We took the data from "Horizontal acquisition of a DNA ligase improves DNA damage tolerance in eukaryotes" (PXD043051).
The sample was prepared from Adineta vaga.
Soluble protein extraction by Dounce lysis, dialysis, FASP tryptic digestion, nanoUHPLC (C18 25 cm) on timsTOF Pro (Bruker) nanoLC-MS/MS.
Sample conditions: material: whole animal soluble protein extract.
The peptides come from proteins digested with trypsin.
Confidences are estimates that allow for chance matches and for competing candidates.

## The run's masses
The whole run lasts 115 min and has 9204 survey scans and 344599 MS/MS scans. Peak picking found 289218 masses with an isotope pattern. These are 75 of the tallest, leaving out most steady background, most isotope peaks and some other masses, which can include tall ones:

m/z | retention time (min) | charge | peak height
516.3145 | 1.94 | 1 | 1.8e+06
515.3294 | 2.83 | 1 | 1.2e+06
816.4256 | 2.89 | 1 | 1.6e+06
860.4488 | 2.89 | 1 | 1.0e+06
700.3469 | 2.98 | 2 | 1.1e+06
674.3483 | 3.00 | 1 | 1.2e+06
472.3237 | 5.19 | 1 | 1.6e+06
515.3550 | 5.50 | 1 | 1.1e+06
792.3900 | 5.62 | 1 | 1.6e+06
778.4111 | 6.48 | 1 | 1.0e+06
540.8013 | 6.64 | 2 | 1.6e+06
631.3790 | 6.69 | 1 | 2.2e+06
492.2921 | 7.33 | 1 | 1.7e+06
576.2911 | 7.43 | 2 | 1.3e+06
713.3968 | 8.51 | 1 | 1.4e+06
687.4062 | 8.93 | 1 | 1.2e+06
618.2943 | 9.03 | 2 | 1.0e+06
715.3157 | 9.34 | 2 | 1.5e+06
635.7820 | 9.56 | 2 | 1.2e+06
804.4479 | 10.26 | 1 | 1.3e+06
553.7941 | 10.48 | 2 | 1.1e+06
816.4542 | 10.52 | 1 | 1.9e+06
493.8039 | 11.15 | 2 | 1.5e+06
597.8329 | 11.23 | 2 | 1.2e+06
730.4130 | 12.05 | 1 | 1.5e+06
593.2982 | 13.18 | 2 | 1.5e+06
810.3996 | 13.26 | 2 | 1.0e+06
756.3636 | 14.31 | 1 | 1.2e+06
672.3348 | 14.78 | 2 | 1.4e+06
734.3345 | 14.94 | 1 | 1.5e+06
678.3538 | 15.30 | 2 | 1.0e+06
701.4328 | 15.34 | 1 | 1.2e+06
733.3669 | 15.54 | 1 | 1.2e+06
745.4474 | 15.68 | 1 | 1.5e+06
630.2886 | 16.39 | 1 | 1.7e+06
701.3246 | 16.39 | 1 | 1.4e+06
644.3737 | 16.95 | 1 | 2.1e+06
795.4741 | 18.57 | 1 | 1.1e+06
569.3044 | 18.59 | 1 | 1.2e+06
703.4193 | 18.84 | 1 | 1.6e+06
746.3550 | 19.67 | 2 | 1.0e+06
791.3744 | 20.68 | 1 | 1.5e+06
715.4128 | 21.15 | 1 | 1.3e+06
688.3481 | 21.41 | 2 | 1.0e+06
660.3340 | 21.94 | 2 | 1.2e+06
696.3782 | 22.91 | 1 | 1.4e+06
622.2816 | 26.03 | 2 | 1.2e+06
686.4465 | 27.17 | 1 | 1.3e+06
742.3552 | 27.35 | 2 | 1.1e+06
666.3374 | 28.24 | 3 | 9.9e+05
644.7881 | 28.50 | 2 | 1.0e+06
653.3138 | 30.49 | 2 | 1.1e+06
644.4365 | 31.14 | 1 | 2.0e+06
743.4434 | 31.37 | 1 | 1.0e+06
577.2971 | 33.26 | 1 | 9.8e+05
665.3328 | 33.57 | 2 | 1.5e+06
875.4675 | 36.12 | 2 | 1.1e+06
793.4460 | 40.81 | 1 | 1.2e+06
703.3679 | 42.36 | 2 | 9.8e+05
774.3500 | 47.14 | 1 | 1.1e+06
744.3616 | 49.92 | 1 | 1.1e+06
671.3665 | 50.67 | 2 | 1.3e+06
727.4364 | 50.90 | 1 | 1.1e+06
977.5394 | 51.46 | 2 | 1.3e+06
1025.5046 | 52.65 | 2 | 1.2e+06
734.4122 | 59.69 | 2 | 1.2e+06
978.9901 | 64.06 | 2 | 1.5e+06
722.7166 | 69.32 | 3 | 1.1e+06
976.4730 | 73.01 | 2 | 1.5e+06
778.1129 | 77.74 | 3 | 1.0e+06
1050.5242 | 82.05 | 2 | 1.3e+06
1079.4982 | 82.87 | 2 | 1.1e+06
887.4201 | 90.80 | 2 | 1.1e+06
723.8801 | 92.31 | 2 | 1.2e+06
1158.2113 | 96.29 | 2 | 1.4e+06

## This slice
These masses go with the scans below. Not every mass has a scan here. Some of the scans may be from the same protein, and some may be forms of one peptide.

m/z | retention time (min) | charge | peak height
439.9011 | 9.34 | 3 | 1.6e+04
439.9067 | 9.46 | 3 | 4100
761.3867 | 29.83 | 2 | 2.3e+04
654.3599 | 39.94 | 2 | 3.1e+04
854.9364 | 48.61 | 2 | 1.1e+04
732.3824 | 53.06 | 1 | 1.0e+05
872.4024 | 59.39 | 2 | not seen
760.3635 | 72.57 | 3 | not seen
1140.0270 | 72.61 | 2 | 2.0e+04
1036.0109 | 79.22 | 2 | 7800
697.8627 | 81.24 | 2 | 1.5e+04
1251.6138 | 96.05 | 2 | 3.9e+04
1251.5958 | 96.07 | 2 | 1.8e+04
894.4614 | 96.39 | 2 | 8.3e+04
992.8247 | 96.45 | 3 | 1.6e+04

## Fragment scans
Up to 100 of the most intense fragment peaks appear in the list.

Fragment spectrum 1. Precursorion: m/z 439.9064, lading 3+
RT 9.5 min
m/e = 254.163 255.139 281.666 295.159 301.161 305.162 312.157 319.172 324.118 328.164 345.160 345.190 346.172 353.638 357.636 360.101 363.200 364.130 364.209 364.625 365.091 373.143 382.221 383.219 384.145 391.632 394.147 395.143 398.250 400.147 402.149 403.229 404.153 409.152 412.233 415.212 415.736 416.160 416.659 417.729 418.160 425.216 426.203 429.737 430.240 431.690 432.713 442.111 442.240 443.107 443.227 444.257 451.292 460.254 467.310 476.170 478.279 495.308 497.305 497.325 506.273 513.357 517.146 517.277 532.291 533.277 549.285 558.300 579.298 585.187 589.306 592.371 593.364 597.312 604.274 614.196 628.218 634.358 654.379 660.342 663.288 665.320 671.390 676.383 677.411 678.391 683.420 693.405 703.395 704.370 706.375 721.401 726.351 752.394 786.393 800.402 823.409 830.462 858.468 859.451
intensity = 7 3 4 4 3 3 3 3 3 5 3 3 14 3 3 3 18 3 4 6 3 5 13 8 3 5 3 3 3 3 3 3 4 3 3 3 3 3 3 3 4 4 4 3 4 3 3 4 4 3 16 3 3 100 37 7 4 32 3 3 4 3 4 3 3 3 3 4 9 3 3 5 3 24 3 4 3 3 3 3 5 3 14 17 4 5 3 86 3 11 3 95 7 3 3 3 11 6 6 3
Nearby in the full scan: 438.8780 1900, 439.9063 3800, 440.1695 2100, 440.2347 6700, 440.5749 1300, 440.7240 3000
Top candidate: RPQLPEHPSTR
Match probability: 0.99
Fragment assignments:
254.163,b2
345.190,y3-H2O
346.172,y3-NH3
363.200,y3
364.209,b3-H2O
382.221,b3
429.737,b7++
442.240,y4-H2O
443.227,y4-NH3
460.254,y4
467.310,a4
478.279,b4-NH3
495.308,b4
579.298,y5-H2O
597.312,y5
693.405,a6
703.395,b6-H2O
704.370,b6-NH3
721.401,b6
726.351,y6
823.409,y7
830.462,a7
858.468,b7

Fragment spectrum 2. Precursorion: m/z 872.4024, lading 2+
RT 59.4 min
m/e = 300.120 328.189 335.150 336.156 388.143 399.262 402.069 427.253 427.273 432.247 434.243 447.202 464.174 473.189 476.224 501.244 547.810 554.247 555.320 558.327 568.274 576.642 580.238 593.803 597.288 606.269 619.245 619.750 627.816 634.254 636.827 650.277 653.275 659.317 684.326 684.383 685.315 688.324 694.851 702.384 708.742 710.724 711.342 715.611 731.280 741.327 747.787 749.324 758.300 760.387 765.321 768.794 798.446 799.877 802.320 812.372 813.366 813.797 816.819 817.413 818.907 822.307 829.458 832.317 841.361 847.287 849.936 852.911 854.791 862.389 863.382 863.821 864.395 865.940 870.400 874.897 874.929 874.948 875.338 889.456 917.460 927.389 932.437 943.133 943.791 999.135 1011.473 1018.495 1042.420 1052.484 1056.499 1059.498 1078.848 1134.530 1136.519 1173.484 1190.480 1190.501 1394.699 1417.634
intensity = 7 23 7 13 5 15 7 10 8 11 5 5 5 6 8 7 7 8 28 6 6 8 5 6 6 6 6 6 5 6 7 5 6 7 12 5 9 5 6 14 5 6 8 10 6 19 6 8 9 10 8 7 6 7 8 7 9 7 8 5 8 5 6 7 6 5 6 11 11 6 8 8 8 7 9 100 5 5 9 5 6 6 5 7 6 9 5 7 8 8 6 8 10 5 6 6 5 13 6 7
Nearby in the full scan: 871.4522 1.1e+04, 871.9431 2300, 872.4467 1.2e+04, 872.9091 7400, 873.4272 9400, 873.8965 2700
Top candidate: IVDVQFDDAGSYVC(cam)R
Match probability: 0.99
Fragment assignments:
328.189,b3
335.150,y2
399.262,a4
427.253,b4
555.320,b5
597.288,y4
650.277,y11-H2O++
684.326,y5
684.383,b6-H2O
702.384,b6
741.327,y6
812.372,y7
817.413,b7
863.382,p-H2O++
927.389,y8
932.437,b8
1042.420,y9

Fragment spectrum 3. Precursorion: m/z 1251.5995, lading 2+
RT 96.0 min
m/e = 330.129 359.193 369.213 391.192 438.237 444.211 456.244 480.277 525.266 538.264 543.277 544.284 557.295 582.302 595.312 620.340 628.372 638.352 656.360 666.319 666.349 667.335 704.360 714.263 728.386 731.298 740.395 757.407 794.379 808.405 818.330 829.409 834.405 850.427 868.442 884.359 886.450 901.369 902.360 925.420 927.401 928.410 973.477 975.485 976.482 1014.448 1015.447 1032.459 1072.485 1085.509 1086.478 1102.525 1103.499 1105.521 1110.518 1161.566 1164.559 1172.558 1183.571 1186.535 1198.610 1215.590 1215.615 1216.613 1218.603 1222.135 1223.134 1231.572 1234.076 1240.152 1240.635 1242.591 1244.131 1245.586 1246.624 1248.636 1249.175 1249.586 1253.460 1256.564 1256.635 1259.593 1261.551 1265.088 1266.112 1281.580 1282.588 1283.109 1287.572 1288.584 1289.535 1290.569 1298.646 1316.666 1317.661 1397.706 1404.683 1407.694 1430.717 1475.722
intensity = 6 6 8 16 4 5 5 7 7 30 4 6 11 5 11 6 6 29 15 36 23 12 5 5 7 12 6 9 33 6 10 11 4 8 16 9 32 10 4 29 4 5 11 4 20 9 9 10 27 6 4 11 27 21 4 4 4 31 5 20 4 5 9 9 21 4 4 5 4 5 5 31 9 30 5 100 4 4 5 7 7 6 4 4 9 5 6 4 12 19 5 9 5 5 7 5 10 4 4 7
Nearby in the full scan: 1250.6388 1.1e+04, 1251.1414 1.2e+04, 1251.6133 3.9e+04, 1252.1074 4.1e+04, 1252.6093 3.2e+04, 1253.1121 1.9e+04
Top candidate: unidentified

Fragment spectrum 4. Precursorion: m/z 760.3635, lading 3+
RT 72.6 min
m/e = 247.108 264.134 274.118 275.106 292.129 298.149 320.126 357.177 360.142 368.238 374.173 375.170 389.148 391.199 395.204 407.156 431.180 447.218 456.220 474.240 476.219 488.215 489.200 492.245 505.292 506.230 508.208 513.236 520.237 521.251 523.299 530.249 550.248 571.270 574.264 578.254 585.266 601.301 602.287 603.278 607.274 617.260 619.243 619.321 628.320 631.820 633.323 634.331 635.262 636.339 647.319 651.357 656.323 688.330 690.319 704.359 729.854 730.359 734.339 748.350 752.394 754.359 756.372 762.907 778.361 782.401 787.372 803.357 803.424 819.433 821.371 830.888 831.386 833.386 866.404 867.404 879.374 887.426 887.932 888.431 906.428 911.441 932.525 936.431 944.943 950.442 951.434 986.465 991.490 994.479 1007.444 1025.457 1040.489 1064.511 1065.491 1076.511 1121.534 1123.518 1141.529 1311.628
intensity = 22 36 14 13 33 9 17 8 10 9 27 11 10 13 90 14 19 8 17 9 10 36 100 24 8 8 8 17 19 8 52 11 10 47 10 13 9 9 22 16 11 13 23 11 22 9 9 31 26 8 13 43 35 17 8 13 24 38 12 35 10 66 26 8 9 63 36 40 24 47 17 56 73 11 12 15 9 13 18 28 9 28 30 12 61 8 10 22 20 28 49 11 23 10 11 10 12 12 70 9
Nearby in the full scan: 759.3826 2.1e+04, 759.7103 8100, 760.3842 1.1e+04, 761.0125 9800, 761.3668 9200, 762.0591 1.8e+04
Top candidate: QYVDLSDFGITEEMQKPAAH
Match probability: 0.99
Fragment assignments:
264.134,a2
274.118,b2-H2O
275.106,b2-NH3
292.129,b2
298.149,y3
320.126,internal DFG
360.142,internal TEE
374.173,b3-NH3
389.148,internal EMQ
391.199,b3
395.204,y4
407.156,internal SDFG
431.180,internal DLSD
447.218,y8-H2O++
456.220,y8++
488.215,b4-H2O
489.200,b4-NH3
506.230,b4
523.299,y5
571.270,y10++
601.301,b5-H2O
602.287,b5-NH3
634.331,y6-NH3
647.319,y12-H2O++
651.357,y6
656.323,y12++
688.330,b6-H2O
729.854,y13++
730.359,y13++ isotope
754.359,p-H2O+++
778.361,y14-H2O++
782.401,y7
787.372,y14++
803.357,b7-H2O
821.371,b7
830.888,y15++
831.386,y15++ isotope
887.426,y16++
887.932,y16++ isotope
888.431,y16++ 2nd isotope
911.441,y8
936.431,y17-NH3++
944.943,y17++
994.479,y18++
1007.444,b9-H2O
1025.457,b9
1040.489,y9
1123.518,y10-H2O
1141.529,y10
1311.628,y12

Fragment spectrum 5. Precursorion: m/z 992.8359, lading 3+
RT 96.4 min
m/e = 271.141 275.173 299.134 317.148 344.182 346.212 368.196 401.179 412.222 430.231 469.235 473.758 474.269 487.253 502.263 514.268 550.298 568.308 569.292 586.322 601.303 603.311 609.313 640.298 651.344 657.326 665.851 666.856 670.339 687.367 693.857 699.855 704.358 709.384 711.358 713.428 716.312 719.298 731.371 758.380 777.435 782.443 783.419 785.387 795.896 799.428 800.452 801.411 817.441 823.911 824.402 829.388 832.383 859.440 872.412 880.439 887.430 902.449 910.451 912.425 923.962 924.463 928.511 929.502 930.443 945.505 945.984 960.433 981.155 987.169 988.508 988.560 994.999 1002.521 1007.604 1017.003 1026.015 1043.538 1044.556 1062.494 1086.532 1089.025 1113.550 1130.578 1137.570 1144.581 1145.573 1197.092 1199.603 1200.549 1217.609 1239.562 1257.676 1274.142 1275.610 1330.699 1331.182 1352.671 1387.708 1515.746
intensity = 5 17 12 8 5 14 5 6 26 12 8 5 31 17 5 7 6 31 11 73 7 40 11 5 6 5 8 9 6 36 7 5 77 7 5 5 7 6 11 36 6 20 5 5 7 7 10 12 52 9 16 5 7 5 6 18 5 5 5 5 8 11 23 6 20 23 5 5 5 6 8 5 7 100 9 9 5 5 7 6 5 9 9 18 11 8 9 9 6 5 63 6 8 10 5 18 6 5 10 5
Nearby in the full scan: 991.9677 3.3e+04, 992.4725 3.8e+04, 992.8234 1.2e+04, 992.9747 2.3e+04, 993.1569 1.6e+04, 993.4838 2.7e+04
Top candidate: NTTLGVTLQDTLDEM(ox)ISQ(-nh3)GQLTELAASK
Match probability: 0.15
Not ruled out: NTTLGVTLQDTLDEM(ox)ISQGQ(-nh3)LTELAASK 0.15
Same sequence; the site is what is uncertain.
Fragment assignments under the best match:
299.134,b3-H2O
317.148,b3
344.182,internal LTE
412.222,b4-H2O
430.231,b4
469.235,b5-H2O
487.253,b5
568.308,b6-H2O
569.292,b6-NH3
586.322,b6
670.339,b7-NH3
687.367,b7
782.443,b8-H2O
783.419,b8-NH3
800.452,b8
928.511,b9
987.169,p-NH3+++
1043.538,b10
1089.025,y20++
1144.581,b11
1145.573,y21++
1257.676,b12
1274.142,y24++

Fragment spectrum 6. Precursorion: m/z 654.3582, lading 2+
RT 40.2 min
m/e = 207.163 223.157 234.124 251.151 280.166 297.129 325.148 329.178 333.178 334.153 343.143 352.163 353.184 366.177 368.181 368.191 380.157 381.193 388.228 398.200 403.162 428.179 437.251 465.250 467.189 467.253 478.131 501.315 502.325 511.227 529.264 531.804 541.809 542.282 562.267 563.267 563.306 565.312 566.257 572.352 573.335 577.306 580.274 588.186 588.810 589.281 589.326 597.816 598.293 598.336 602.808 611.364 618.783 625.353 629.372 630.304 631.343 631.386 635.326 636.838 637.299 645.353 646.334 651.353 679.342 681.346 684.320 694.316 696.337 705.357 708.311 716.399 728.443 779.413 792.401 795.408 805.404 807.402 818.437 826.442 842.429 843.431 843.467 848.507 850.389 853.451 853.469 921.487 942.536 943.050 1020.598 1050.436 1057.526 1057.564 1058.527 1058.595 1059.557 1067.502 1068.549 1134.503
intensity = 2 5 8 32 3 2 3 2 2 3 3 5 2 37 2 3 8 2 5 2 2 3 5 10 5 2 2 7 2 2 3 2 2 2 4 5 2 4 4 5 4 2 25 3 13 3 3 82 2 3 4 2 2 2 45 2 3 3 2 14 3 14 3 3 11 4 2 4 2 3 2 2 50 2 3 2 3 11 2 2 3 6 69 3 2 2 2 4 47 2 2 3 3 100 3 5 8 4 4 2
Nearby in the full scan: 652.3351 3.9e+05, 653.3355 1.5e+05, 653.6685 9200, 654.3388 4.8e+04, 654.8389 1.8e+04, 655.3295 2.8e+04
Top candidate: LHDVDVGAIVNR
Match probability: 0.99
Fragment assignments:
223.157,a2
251.151,b2
352.163,internal HDV
366.177,b3
388.228,y3
437.251,a4
465.250,b4
467.189,internal HDVD
501.315,y4
562.267,b5-H2O
572.352,y5
580.274,b5
588.810,y11-H2O++
597.816,y11++
629.372,y6
645.353,p-H2O++
679.342,b6
728.443,y7
807.402,b8
826.442,y8-NH3
843.467,y8
942.536,y9
1057.564,y10

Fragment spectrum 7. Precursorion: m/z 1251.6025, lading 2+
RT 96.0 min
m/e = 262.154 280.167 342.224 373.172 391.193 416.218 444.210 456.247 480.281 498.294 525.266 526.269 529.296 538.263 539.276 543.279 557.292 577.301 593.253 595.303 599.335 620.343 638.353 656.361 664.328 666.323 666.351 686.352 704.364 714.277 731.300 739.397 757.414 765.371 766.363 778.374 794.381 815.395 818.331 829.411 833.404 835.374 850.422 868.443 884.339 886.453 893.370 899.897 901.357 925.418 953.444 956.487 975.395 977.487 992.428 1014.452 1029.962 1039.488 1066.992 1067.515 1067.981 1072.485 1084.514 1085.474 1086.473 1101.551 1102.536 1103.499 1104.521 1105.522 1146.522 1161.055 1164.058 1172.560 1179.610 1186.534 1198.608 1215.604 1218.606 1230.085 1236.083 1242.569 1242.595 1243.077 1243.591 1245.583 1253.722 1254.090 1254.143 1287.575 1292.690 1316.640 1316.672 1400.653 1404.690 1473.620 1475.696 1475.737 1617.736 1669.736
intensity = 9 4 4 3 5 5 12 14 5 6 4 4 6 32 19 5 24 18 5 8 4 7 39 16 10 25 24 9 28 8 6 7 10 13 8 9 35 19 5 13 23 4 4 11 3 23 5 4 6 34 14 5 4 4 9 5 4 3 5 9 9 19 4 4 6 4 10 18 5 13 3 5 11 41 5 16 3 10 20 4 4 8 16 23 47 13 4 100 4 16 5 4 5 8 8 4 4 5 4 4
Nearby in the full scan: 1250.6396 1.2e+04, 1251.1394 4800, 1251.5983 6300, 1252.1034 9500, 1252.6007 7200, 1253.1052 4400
Top candidate: no peptide assigned

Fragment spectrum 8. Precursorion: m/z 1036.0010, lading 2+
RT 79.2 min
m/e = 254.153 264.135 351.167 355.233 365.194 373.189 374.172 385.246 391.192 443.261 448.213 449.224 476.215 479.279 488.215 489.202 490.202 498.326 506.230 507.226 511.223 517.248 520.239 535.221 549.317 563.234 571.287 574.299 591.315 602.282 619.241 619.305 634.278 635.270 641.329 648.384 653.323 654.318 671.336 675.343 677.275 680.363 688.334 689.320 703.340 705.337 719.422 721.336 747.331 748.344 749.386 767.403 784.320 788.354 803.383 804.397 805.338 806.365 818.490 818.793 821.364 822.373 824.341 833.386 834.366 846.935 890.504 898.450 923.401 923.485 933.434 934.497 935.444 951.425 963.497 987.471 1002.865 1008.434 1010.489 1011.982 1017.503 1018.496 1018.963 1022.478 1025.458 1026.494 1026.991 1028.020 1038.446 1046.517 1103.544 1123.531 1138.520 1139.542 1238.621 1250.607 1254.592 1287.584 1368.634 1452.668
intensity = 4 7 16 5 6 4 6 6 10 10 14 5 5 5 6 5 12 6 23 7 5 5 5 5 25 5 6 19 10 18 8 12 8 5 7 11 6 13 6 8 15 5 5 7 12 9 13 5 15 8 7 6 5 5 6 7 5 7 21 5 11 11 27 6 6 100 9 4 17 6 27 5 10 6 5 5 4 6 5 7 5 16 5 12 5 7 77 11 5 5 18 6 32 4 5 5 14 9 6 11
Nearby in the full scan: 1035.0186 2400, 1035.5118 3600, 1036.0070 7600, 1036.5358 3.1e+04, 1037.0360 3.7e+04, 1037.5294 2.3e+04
Compared with scan 4, this peptide measures about 208.08 Da lighter. The peaks in common include scan 4's b3, b4, b7 and b9. Shifted by that mass: that scan's y10 to 933.434 (y8 here), y12 to 1103.544 (y10 here).
Top candidate: QYVDLSDFGITEEMQKPA
Match probability: 0.90
Fragment assignments:
264.135,a2
373.189,b3-H2O
374.172,b3-NH3
391.192,b3
443.261,y4
488.215,b4-H2O
489.202,b4-NH3
506.230,b4
574.299,y5
591.315,a5
602.282,b5-NH3
619.305,b5
688.334,b6-H2O
689.320,b6-NH3
703.340,y6
821.364,b7
822.373,b7 isotope
933.434,y8
951.425,b8-NH3
1008.434,b9-NH3
1025.458,b9
1026.991,p-H2O++
1046.517,y9
1103.544,y10
1138.520,b10
1250.607,y11
1368.634,b12
1452.668,y13
Likely interfering peptide: LNHLAVAVPNLDEASSFFK [z=2] - b3 365.194, b5 549.317, b6 648.384, b7 719.422, b8 818.490, y11 1254.592

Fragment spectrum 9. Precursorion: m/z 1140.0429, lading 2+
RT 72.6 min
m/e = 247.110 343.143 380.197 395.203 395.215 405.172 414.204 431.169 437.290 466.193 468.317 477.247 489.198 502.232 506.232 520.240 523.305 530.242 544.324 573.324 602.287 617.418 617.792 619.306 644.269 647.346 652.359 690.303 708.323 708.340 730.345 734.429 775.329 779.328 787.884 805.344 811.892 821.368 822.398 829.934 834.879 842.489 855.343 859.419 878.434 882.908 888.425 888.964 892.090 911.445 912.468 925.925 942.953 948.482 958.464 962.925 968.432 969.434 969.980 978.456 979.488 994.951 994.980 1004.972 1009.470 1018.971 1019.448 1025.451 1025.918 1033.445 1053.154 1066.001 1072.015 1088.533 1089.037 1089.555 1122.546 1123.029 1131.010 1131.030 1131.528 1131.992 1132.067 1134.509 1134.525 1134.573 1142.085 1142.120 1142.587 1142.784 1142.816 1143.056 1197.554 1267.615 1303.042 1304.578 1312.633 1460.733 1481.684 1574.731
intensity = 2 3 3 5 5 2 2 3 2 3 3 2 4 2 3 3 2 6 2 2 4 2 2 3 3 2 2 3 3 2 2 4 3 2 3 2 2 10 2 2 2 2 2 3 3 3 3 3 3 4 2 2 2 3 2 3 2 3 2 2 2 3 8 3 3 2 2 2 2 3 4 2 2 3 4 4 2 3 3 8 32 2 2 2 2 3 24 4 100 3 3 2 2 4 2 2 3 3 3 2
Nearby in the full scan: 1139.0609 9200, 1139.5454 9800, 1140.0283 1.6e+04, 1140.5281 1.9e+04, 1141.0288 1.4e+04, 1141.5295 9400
Same neutral mass as scan 4, in a different charge state and at about the same time. Recurring here: that scan's b4, b7, b9, y4, y5 and y8.
Top candidate: QYVDLSDFGITEEMQKPAAH
Match probability: 0.90
Fragment assignments:
395.203,y4
489.198,b4-NH3
506.232,b4
523.305,y5
602.287,b5-NH3
619.306,b5
821.368,b7
878.434,y16-H2O++
911.445,y8
942.953,b16++
968.432,b8
969.434,b8 isotope
1025.451,b9
1131.030,p-H2O++
1131.528,p-NH3++

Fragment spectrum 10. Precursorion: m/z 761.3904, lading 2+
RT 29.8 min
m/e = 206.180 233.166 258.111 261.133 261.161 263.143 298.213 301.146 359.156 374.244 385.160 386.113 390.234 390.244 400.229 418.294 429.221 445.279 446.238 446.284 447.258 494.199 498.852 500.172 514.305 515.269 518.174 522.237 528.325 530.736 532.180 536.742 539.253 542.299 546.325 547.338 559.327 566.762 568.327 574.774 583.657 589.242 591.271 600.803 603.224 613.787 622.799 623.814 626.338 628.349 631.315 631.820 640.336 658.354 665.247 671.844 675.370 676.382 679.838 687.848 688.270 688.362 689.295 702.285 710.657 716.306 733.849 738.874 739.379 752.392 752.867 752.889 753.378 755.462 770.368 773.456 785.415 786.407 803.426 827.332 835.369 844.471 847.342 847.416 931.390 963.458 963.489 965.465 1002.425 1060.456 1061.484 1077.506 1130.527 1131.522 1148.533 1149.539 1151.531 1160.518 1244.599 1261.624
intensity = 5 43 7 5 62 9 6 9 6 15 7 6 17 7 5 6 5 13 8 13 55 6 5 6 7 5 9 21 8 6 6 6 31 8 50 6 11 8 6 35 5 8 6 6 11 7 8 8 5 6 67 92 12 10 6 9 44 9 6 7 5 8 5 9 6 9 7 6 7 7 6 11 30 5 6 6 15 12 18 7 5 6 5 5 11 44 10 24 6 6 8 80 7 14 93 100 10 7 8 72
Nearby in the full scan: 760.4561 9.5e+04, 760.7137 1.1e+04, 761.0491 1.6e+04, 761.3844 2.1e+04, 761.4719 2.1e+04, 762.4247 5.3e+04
Top candidate: FIVANC(pam)QEVGKDK
Match probability: 0.70
Fragment assignments:
233.166,a2
261.161,b2
390.234,y3
447.258,y4
546.325,y5
622.799,y11-NH3++
631.315,y11++
631.820,y11++ isotope
675.370,y6
752.392,p-H2O++
752.889,p-H2O++ isotope
785.415,y7-H2O
786.407,y7-NH3
803.426,y7
847.416,b7
1244.599,y11-NH3
1261.624,y11

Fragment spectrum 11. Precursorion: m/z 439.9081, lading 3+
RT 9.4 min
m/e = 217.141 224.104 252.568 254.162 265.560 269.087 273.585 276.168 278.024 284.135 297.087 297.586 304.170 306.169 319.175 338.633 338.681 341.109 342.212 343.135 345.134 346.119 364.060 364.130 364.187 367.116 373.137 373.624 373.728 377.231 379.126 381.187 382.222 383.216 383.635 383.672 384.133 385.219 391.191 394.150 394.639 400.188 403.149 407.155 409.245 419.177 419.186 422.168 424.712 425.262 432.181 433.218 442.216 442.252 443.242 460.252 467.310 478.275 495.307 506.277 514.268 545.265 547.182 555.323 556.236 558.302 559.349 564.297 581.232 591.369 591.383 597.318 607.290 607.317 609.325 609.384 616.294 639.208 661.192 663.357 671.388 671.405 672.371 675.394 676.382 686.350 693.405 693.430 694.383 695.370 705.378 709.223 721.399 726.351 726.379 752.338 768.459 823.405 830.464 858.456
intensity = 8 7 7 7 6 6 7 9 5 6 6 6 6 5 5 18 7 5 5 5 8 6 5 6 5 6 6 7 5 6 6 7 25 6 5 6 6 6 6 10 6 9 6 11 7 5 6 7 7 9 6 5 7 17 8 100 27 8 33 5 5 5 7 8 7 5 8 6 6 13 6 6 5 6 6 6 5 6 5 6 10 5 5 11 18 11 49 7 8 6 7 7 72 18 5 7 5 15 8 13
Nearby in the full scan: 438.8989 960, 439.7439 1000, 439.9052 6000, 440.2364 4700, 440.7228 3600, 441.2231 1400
The same precursor as scan 1 and at about the same time. Recurring here: scan 1's b3, b4, b6, b7, y4, y5, y6 and y7.
Top candidate: RPQLPEHPSTR
Match probability: 0.99
Fragment assignments:
254.162,b2
276.168,y2
382.222,b3
460.252,y4
467.310,a4
478.275,b4-NH3
495.307,b4
597.318,y5
693.405,a6
721.399,b6
726.351,y6
823.405,y7
830.464,a7
858.456,b7

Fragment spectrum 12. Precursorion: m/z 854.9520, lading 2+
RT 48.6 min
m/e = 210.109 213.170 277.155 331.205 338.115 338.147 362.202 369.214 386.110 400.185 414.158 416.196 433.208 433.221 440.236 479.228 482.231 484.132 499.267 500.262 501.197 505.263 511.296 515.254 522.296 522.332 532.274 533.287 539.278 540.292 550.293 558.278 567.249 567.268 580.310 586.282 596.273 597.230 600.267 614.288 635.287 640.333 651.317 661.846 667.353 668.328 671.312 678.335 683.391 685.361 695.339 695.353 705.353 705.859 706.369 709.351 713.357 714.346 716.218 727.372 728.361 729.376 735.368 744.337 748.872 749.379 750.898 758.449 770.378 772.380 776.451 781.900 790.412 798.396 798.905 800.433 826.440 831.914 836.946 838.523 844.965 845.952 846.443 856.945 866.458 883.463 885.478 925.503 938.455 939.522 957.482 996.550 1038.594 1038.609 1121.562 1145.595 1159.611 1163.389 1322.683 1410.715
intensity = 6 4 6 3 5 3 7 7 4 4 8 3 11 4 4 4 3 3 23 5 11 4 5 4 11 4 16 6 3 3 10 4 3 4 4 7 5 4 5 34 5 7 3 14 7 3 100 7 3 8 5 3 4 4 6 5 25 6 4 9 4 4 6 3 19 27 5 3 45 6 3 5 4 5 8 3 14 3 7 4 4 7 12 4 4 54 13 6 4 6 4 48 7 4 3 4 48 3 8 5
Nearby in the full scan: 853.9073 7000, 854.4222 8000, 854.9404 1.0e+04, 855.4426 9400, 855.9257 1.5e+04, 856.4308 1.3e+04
Top candidate: LVSSYYIVLGEHGSGK
Match probability: 0.99
Fragment assignments:
277.155,internal YI
369.214,b4-H2O
433.221,y9-H2O++
501.197,internal SSYY
522.296,a5
532.274,b5-H2O
550.293,b5
580.310,y11++
596.273,y6-H2O
614.288,y6
661.846,y12++
671.312,y7
685.361,a6
695.339,b6-H2O
705.353,y13++
705.859,y13++ isotope
713.357,b6
748.872,y14++
749.379,y14++ isotope
781.900,b15++
798.396,y15++
798.905,y15++ isotope
826.440,b7
845.952,p-H2O++
846.443,p-NH3++
883.463,y9
925.503,b8
996.550,y10
1038.594,b9
1159.611,y11
1322.683,y12

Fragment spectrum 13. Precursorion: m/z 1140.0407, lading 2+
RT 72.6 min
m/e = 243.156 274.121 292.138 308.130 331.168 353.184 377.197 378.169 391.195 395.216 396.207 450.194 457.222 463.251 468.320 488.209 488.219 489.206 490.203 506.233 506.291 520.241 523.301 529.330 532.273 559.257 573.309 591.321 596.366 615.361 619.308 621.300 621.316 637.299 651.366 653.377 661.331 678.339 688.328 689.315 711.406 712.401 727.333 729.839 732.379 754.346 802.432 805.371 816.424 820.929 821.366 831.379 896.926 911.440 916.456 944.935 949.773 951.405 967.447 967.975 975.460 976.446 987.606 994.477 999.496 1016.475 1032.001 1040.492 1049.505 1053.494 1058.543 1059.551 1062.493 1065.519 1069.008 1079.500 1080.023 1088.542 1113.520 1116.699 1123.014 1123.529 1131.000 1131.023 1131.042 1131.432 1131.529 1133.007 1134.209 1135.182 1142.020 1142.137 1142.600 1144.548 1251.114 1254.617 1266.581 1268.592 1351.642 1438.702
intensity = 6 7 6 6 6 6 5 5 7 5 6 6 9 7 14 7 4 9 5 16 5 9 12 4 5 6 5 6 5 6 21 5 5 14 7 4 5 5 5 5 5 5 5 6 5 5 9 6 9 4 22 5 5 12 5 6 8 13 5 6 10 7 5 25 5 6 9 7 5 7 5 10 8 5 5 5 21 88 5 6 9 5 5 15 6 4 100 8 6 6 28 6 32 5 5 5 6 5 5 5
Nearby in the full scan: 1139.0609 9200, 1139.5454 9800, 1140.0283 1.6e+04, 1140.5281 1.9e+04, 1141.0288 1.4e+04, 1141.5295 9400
The same neutral mass as scan 4, in a different charge state and at about the same time. Recurring here: that scan's b4, b7, y5, y6, y8, y9, y17++ and y18++.
Top candidate: QYVDLSDFGITEEMQKPAAH
Match probability: 0.99
Fragment assignments:
274.121,b2-H2O
378.169,internal YVD
391.195,b3
488.209,b4-H2O
489.206,b4-NH3
506.233,b4
523.301,y5
619.308,b5
651.366,y6
688.328,b6-H2O
689.315,b6-NH3
821.366,b7
911.440,y8
944.935,y17++
951.405,b8-NH3
994.477,y18++
1040.492,y9
1053.494,b19-H2O++
1062.493,b19++
1123.529,y10-H2O
1131.023,p-H2O++
1131.529,p-NH3++
1254.617,y11

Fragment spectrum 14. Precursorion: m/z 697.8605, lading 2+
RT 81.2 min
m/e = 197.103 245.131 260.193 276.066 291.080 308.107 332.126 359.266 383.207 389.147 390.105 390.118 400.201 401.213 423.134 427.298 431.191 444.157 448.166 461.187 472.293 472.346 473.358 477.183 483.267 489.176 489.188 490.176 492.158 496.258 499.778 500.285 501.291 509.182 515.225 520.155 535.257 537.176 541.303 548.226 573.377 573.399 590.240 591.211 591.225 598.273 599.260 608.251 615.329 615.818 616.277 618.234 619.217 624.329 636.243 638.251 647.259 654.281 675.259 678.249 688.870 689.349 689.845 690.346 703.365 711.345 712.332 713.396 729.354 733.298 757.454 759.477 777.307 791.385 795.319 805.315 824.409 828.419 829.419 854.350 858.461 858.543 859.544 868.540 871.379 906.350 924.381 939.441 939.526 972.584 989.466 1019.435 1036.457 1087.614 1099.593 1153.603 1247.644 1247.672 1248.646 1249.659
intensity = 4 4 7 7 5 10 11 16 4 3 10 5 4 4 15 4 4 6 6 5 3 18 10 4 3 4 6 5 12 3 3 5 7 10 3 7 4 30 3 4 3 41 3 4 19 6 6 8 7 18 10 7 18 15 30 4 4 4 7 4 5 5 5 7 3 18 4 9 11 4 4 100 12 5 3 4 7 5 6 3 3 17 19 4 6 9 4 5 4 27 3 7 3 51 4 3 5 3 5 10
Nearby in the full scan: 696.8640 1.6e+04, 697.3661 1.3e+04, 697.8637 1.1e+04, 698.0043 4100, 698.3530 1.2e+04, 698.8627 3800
Top candidate: FC(cam)DNVWTLVLK
Match probability: 0.99
Fragment assignments:
260.193,y2
276.066,internal C(cam)D
308.107,b2
359.266,y3
390.105,internal C(cam)DN
400.201,internal NVW
423.134,b3
472.346,y4
489.176,internal C(cam)DNV
500.285,internal VWTL
509.182,a4
515.225,internal DNVW
520.155,b4-NH3
537.176,b4
573.399,y5
608.251,a5
615.329,y10-H2O++
615.818,y10-NH3++
618.234,b5-H2O
619.217,b5-NH3
624.329,y10++
636.243,b5
689.349,p-NH3++
689.845,p-NH3++ isotope
690.346,p-NH3++ 2nd isotope
759.477,y6
858.543,y7
906.350,b7-NH3
972.584,y8
1019.435,b8-NH3
1036.457,b8
1087.614,y9
1247.644,y10
1248.646,y10 isotope

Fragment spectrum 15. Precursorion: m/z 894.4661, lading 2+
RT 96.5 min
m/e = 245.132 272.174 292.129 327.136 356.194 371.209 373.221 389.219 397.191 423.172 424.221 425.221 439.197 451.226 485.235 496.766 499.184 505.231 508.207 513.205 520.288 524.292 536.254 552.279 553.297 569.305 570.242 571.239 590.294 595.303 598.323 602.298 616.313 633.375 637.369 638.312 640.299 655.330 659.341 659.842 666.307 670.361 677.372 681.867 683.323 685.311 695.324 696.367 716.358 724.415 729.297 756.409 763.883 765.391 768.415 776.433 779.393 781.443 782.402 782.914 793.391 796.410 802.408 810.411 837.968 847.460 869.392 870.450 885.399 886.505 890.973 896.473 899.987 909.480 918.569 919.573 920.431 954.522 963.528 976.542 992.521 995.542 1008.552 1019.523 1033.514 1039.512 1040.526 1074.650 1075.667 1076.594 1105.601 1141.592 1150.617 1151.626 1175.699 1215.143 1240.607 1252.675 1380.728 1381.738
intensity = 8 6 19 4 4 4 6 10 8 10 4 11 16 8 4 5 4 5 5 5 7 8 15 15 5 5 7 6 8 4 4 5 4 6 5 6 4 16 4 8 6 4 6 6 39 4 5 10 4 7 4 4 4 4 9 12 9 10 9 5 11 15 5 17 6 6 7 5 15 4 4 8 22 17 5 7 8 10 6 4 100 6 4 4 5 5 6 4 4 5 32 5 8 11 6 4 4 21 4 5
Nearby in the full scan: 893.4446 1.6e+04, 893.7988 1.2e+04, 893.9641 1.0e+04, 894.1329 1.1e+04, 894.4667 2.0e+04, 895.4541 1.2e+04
Top candidate: MIYQFLPDFLFTPR
Match probability: 0.99
Fragment assignments:
245.132,b2
272.174,y2
356.194,y3-NH3
373.221,y3
389.219,internal QFL
439.197,internal YQF
496.766,y8++
520.288,y4
536.254,b4
552.279,internal IYQF
553.297,y9++
633.375,y5
655.330,a5
666.307,b5-NH3
681.867,y11-H2O++
683.323,b5
763.883,y12-NH3++
768.415,a6
779.393,b6-NH3
796.410,b6
992.521,y8
1105.601,y9
1252.675,y10
1380.728,y11
1381.738,y11 isotope

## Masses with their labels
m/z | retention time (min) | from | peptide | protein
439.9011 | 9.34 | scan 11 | RPQLPEHPSTR | Arsenite-resistance protein 2 homolog (A0A814FU11)
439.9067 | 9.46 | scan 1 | RPQLPEHPSTR | Arsenite-resistance protein 2 homolog (A0A814FU11)
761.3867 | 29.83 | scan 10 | FIVANC(pam)QEVGKDK (uncertain) | Arsenite-resistance protein 2 homolog (A0A814FU11), if the peptide is right
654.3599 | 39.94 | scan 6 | LHDVDVGAIVNR | Arsenite-resistance protein 2 homolog (A0A814FU11)
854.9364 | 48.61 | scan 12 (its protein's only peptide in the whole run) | LVSSYYIVLGEHGSGK | AAA+ ATPase domain-containing protein (A0A815LW73) (rests on one peptide)
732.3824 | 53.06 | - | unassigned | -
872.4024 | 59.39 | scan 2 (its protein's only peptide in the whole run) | IVDVQFDDAGSYVC(cam)R | Uncharacterized protein (A0A814PUQ0) (rests on one peptide)
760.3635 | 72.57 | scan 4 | QYVDLSDFGITEEMQKPAAH | Uncharacterized protein (A0A813VVR3)
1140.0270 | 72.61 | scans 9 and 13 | QYVDLSDFGITEEMQKPAAH | Uncharacterized protein (A0A813VVR3)
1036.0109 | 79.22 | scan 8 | QYVDLSDFGITEEMQKPA | Uncharacterized protein (A0A813VVR3)
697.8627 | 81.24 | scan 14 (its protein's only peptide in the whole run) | FC(cam)DNVWTLVLK | Transcription initiation factor IIA subunit 2 (A0A814JU09) (rests on one peptide)
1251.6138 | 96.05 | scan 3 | unassigned | -
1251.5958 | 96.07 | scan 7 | unassigned | -
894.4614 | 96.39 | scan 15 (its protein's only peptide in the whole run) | MIYQFLPDFLFTPR | Paired amphipathic helix protein Sin3b (A0A814TCD4) (rests on one peptide)
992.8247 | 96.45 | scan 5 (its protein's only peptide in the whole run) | NTTLGVTLQDTLDEM(ox)ISQ(-nh3)GQLTELAASK (only a guess) | Transcription initiation factor IIA subunit 2 (A0A814JU09), if the peptide is right (rests on one peptide)

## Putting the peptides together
- Scans 1, 6 and 11: 2 peptides of Arsenite-resistance protein 2 homolog (XAT740_LOCUS12380, A0A814FU11, Adineta ricciae). These scans cover residues 454-465 and 745-755 of its 850 residues. Scan 10 may belong here too.
- Scans 4, 8, 9 and 13: 2 peptides of Uncharacterized protein (EDS130_LOCUS7213, A0A813VVR3, Adineta ricciae). These scans cover residues 157-176 of its 176 residues.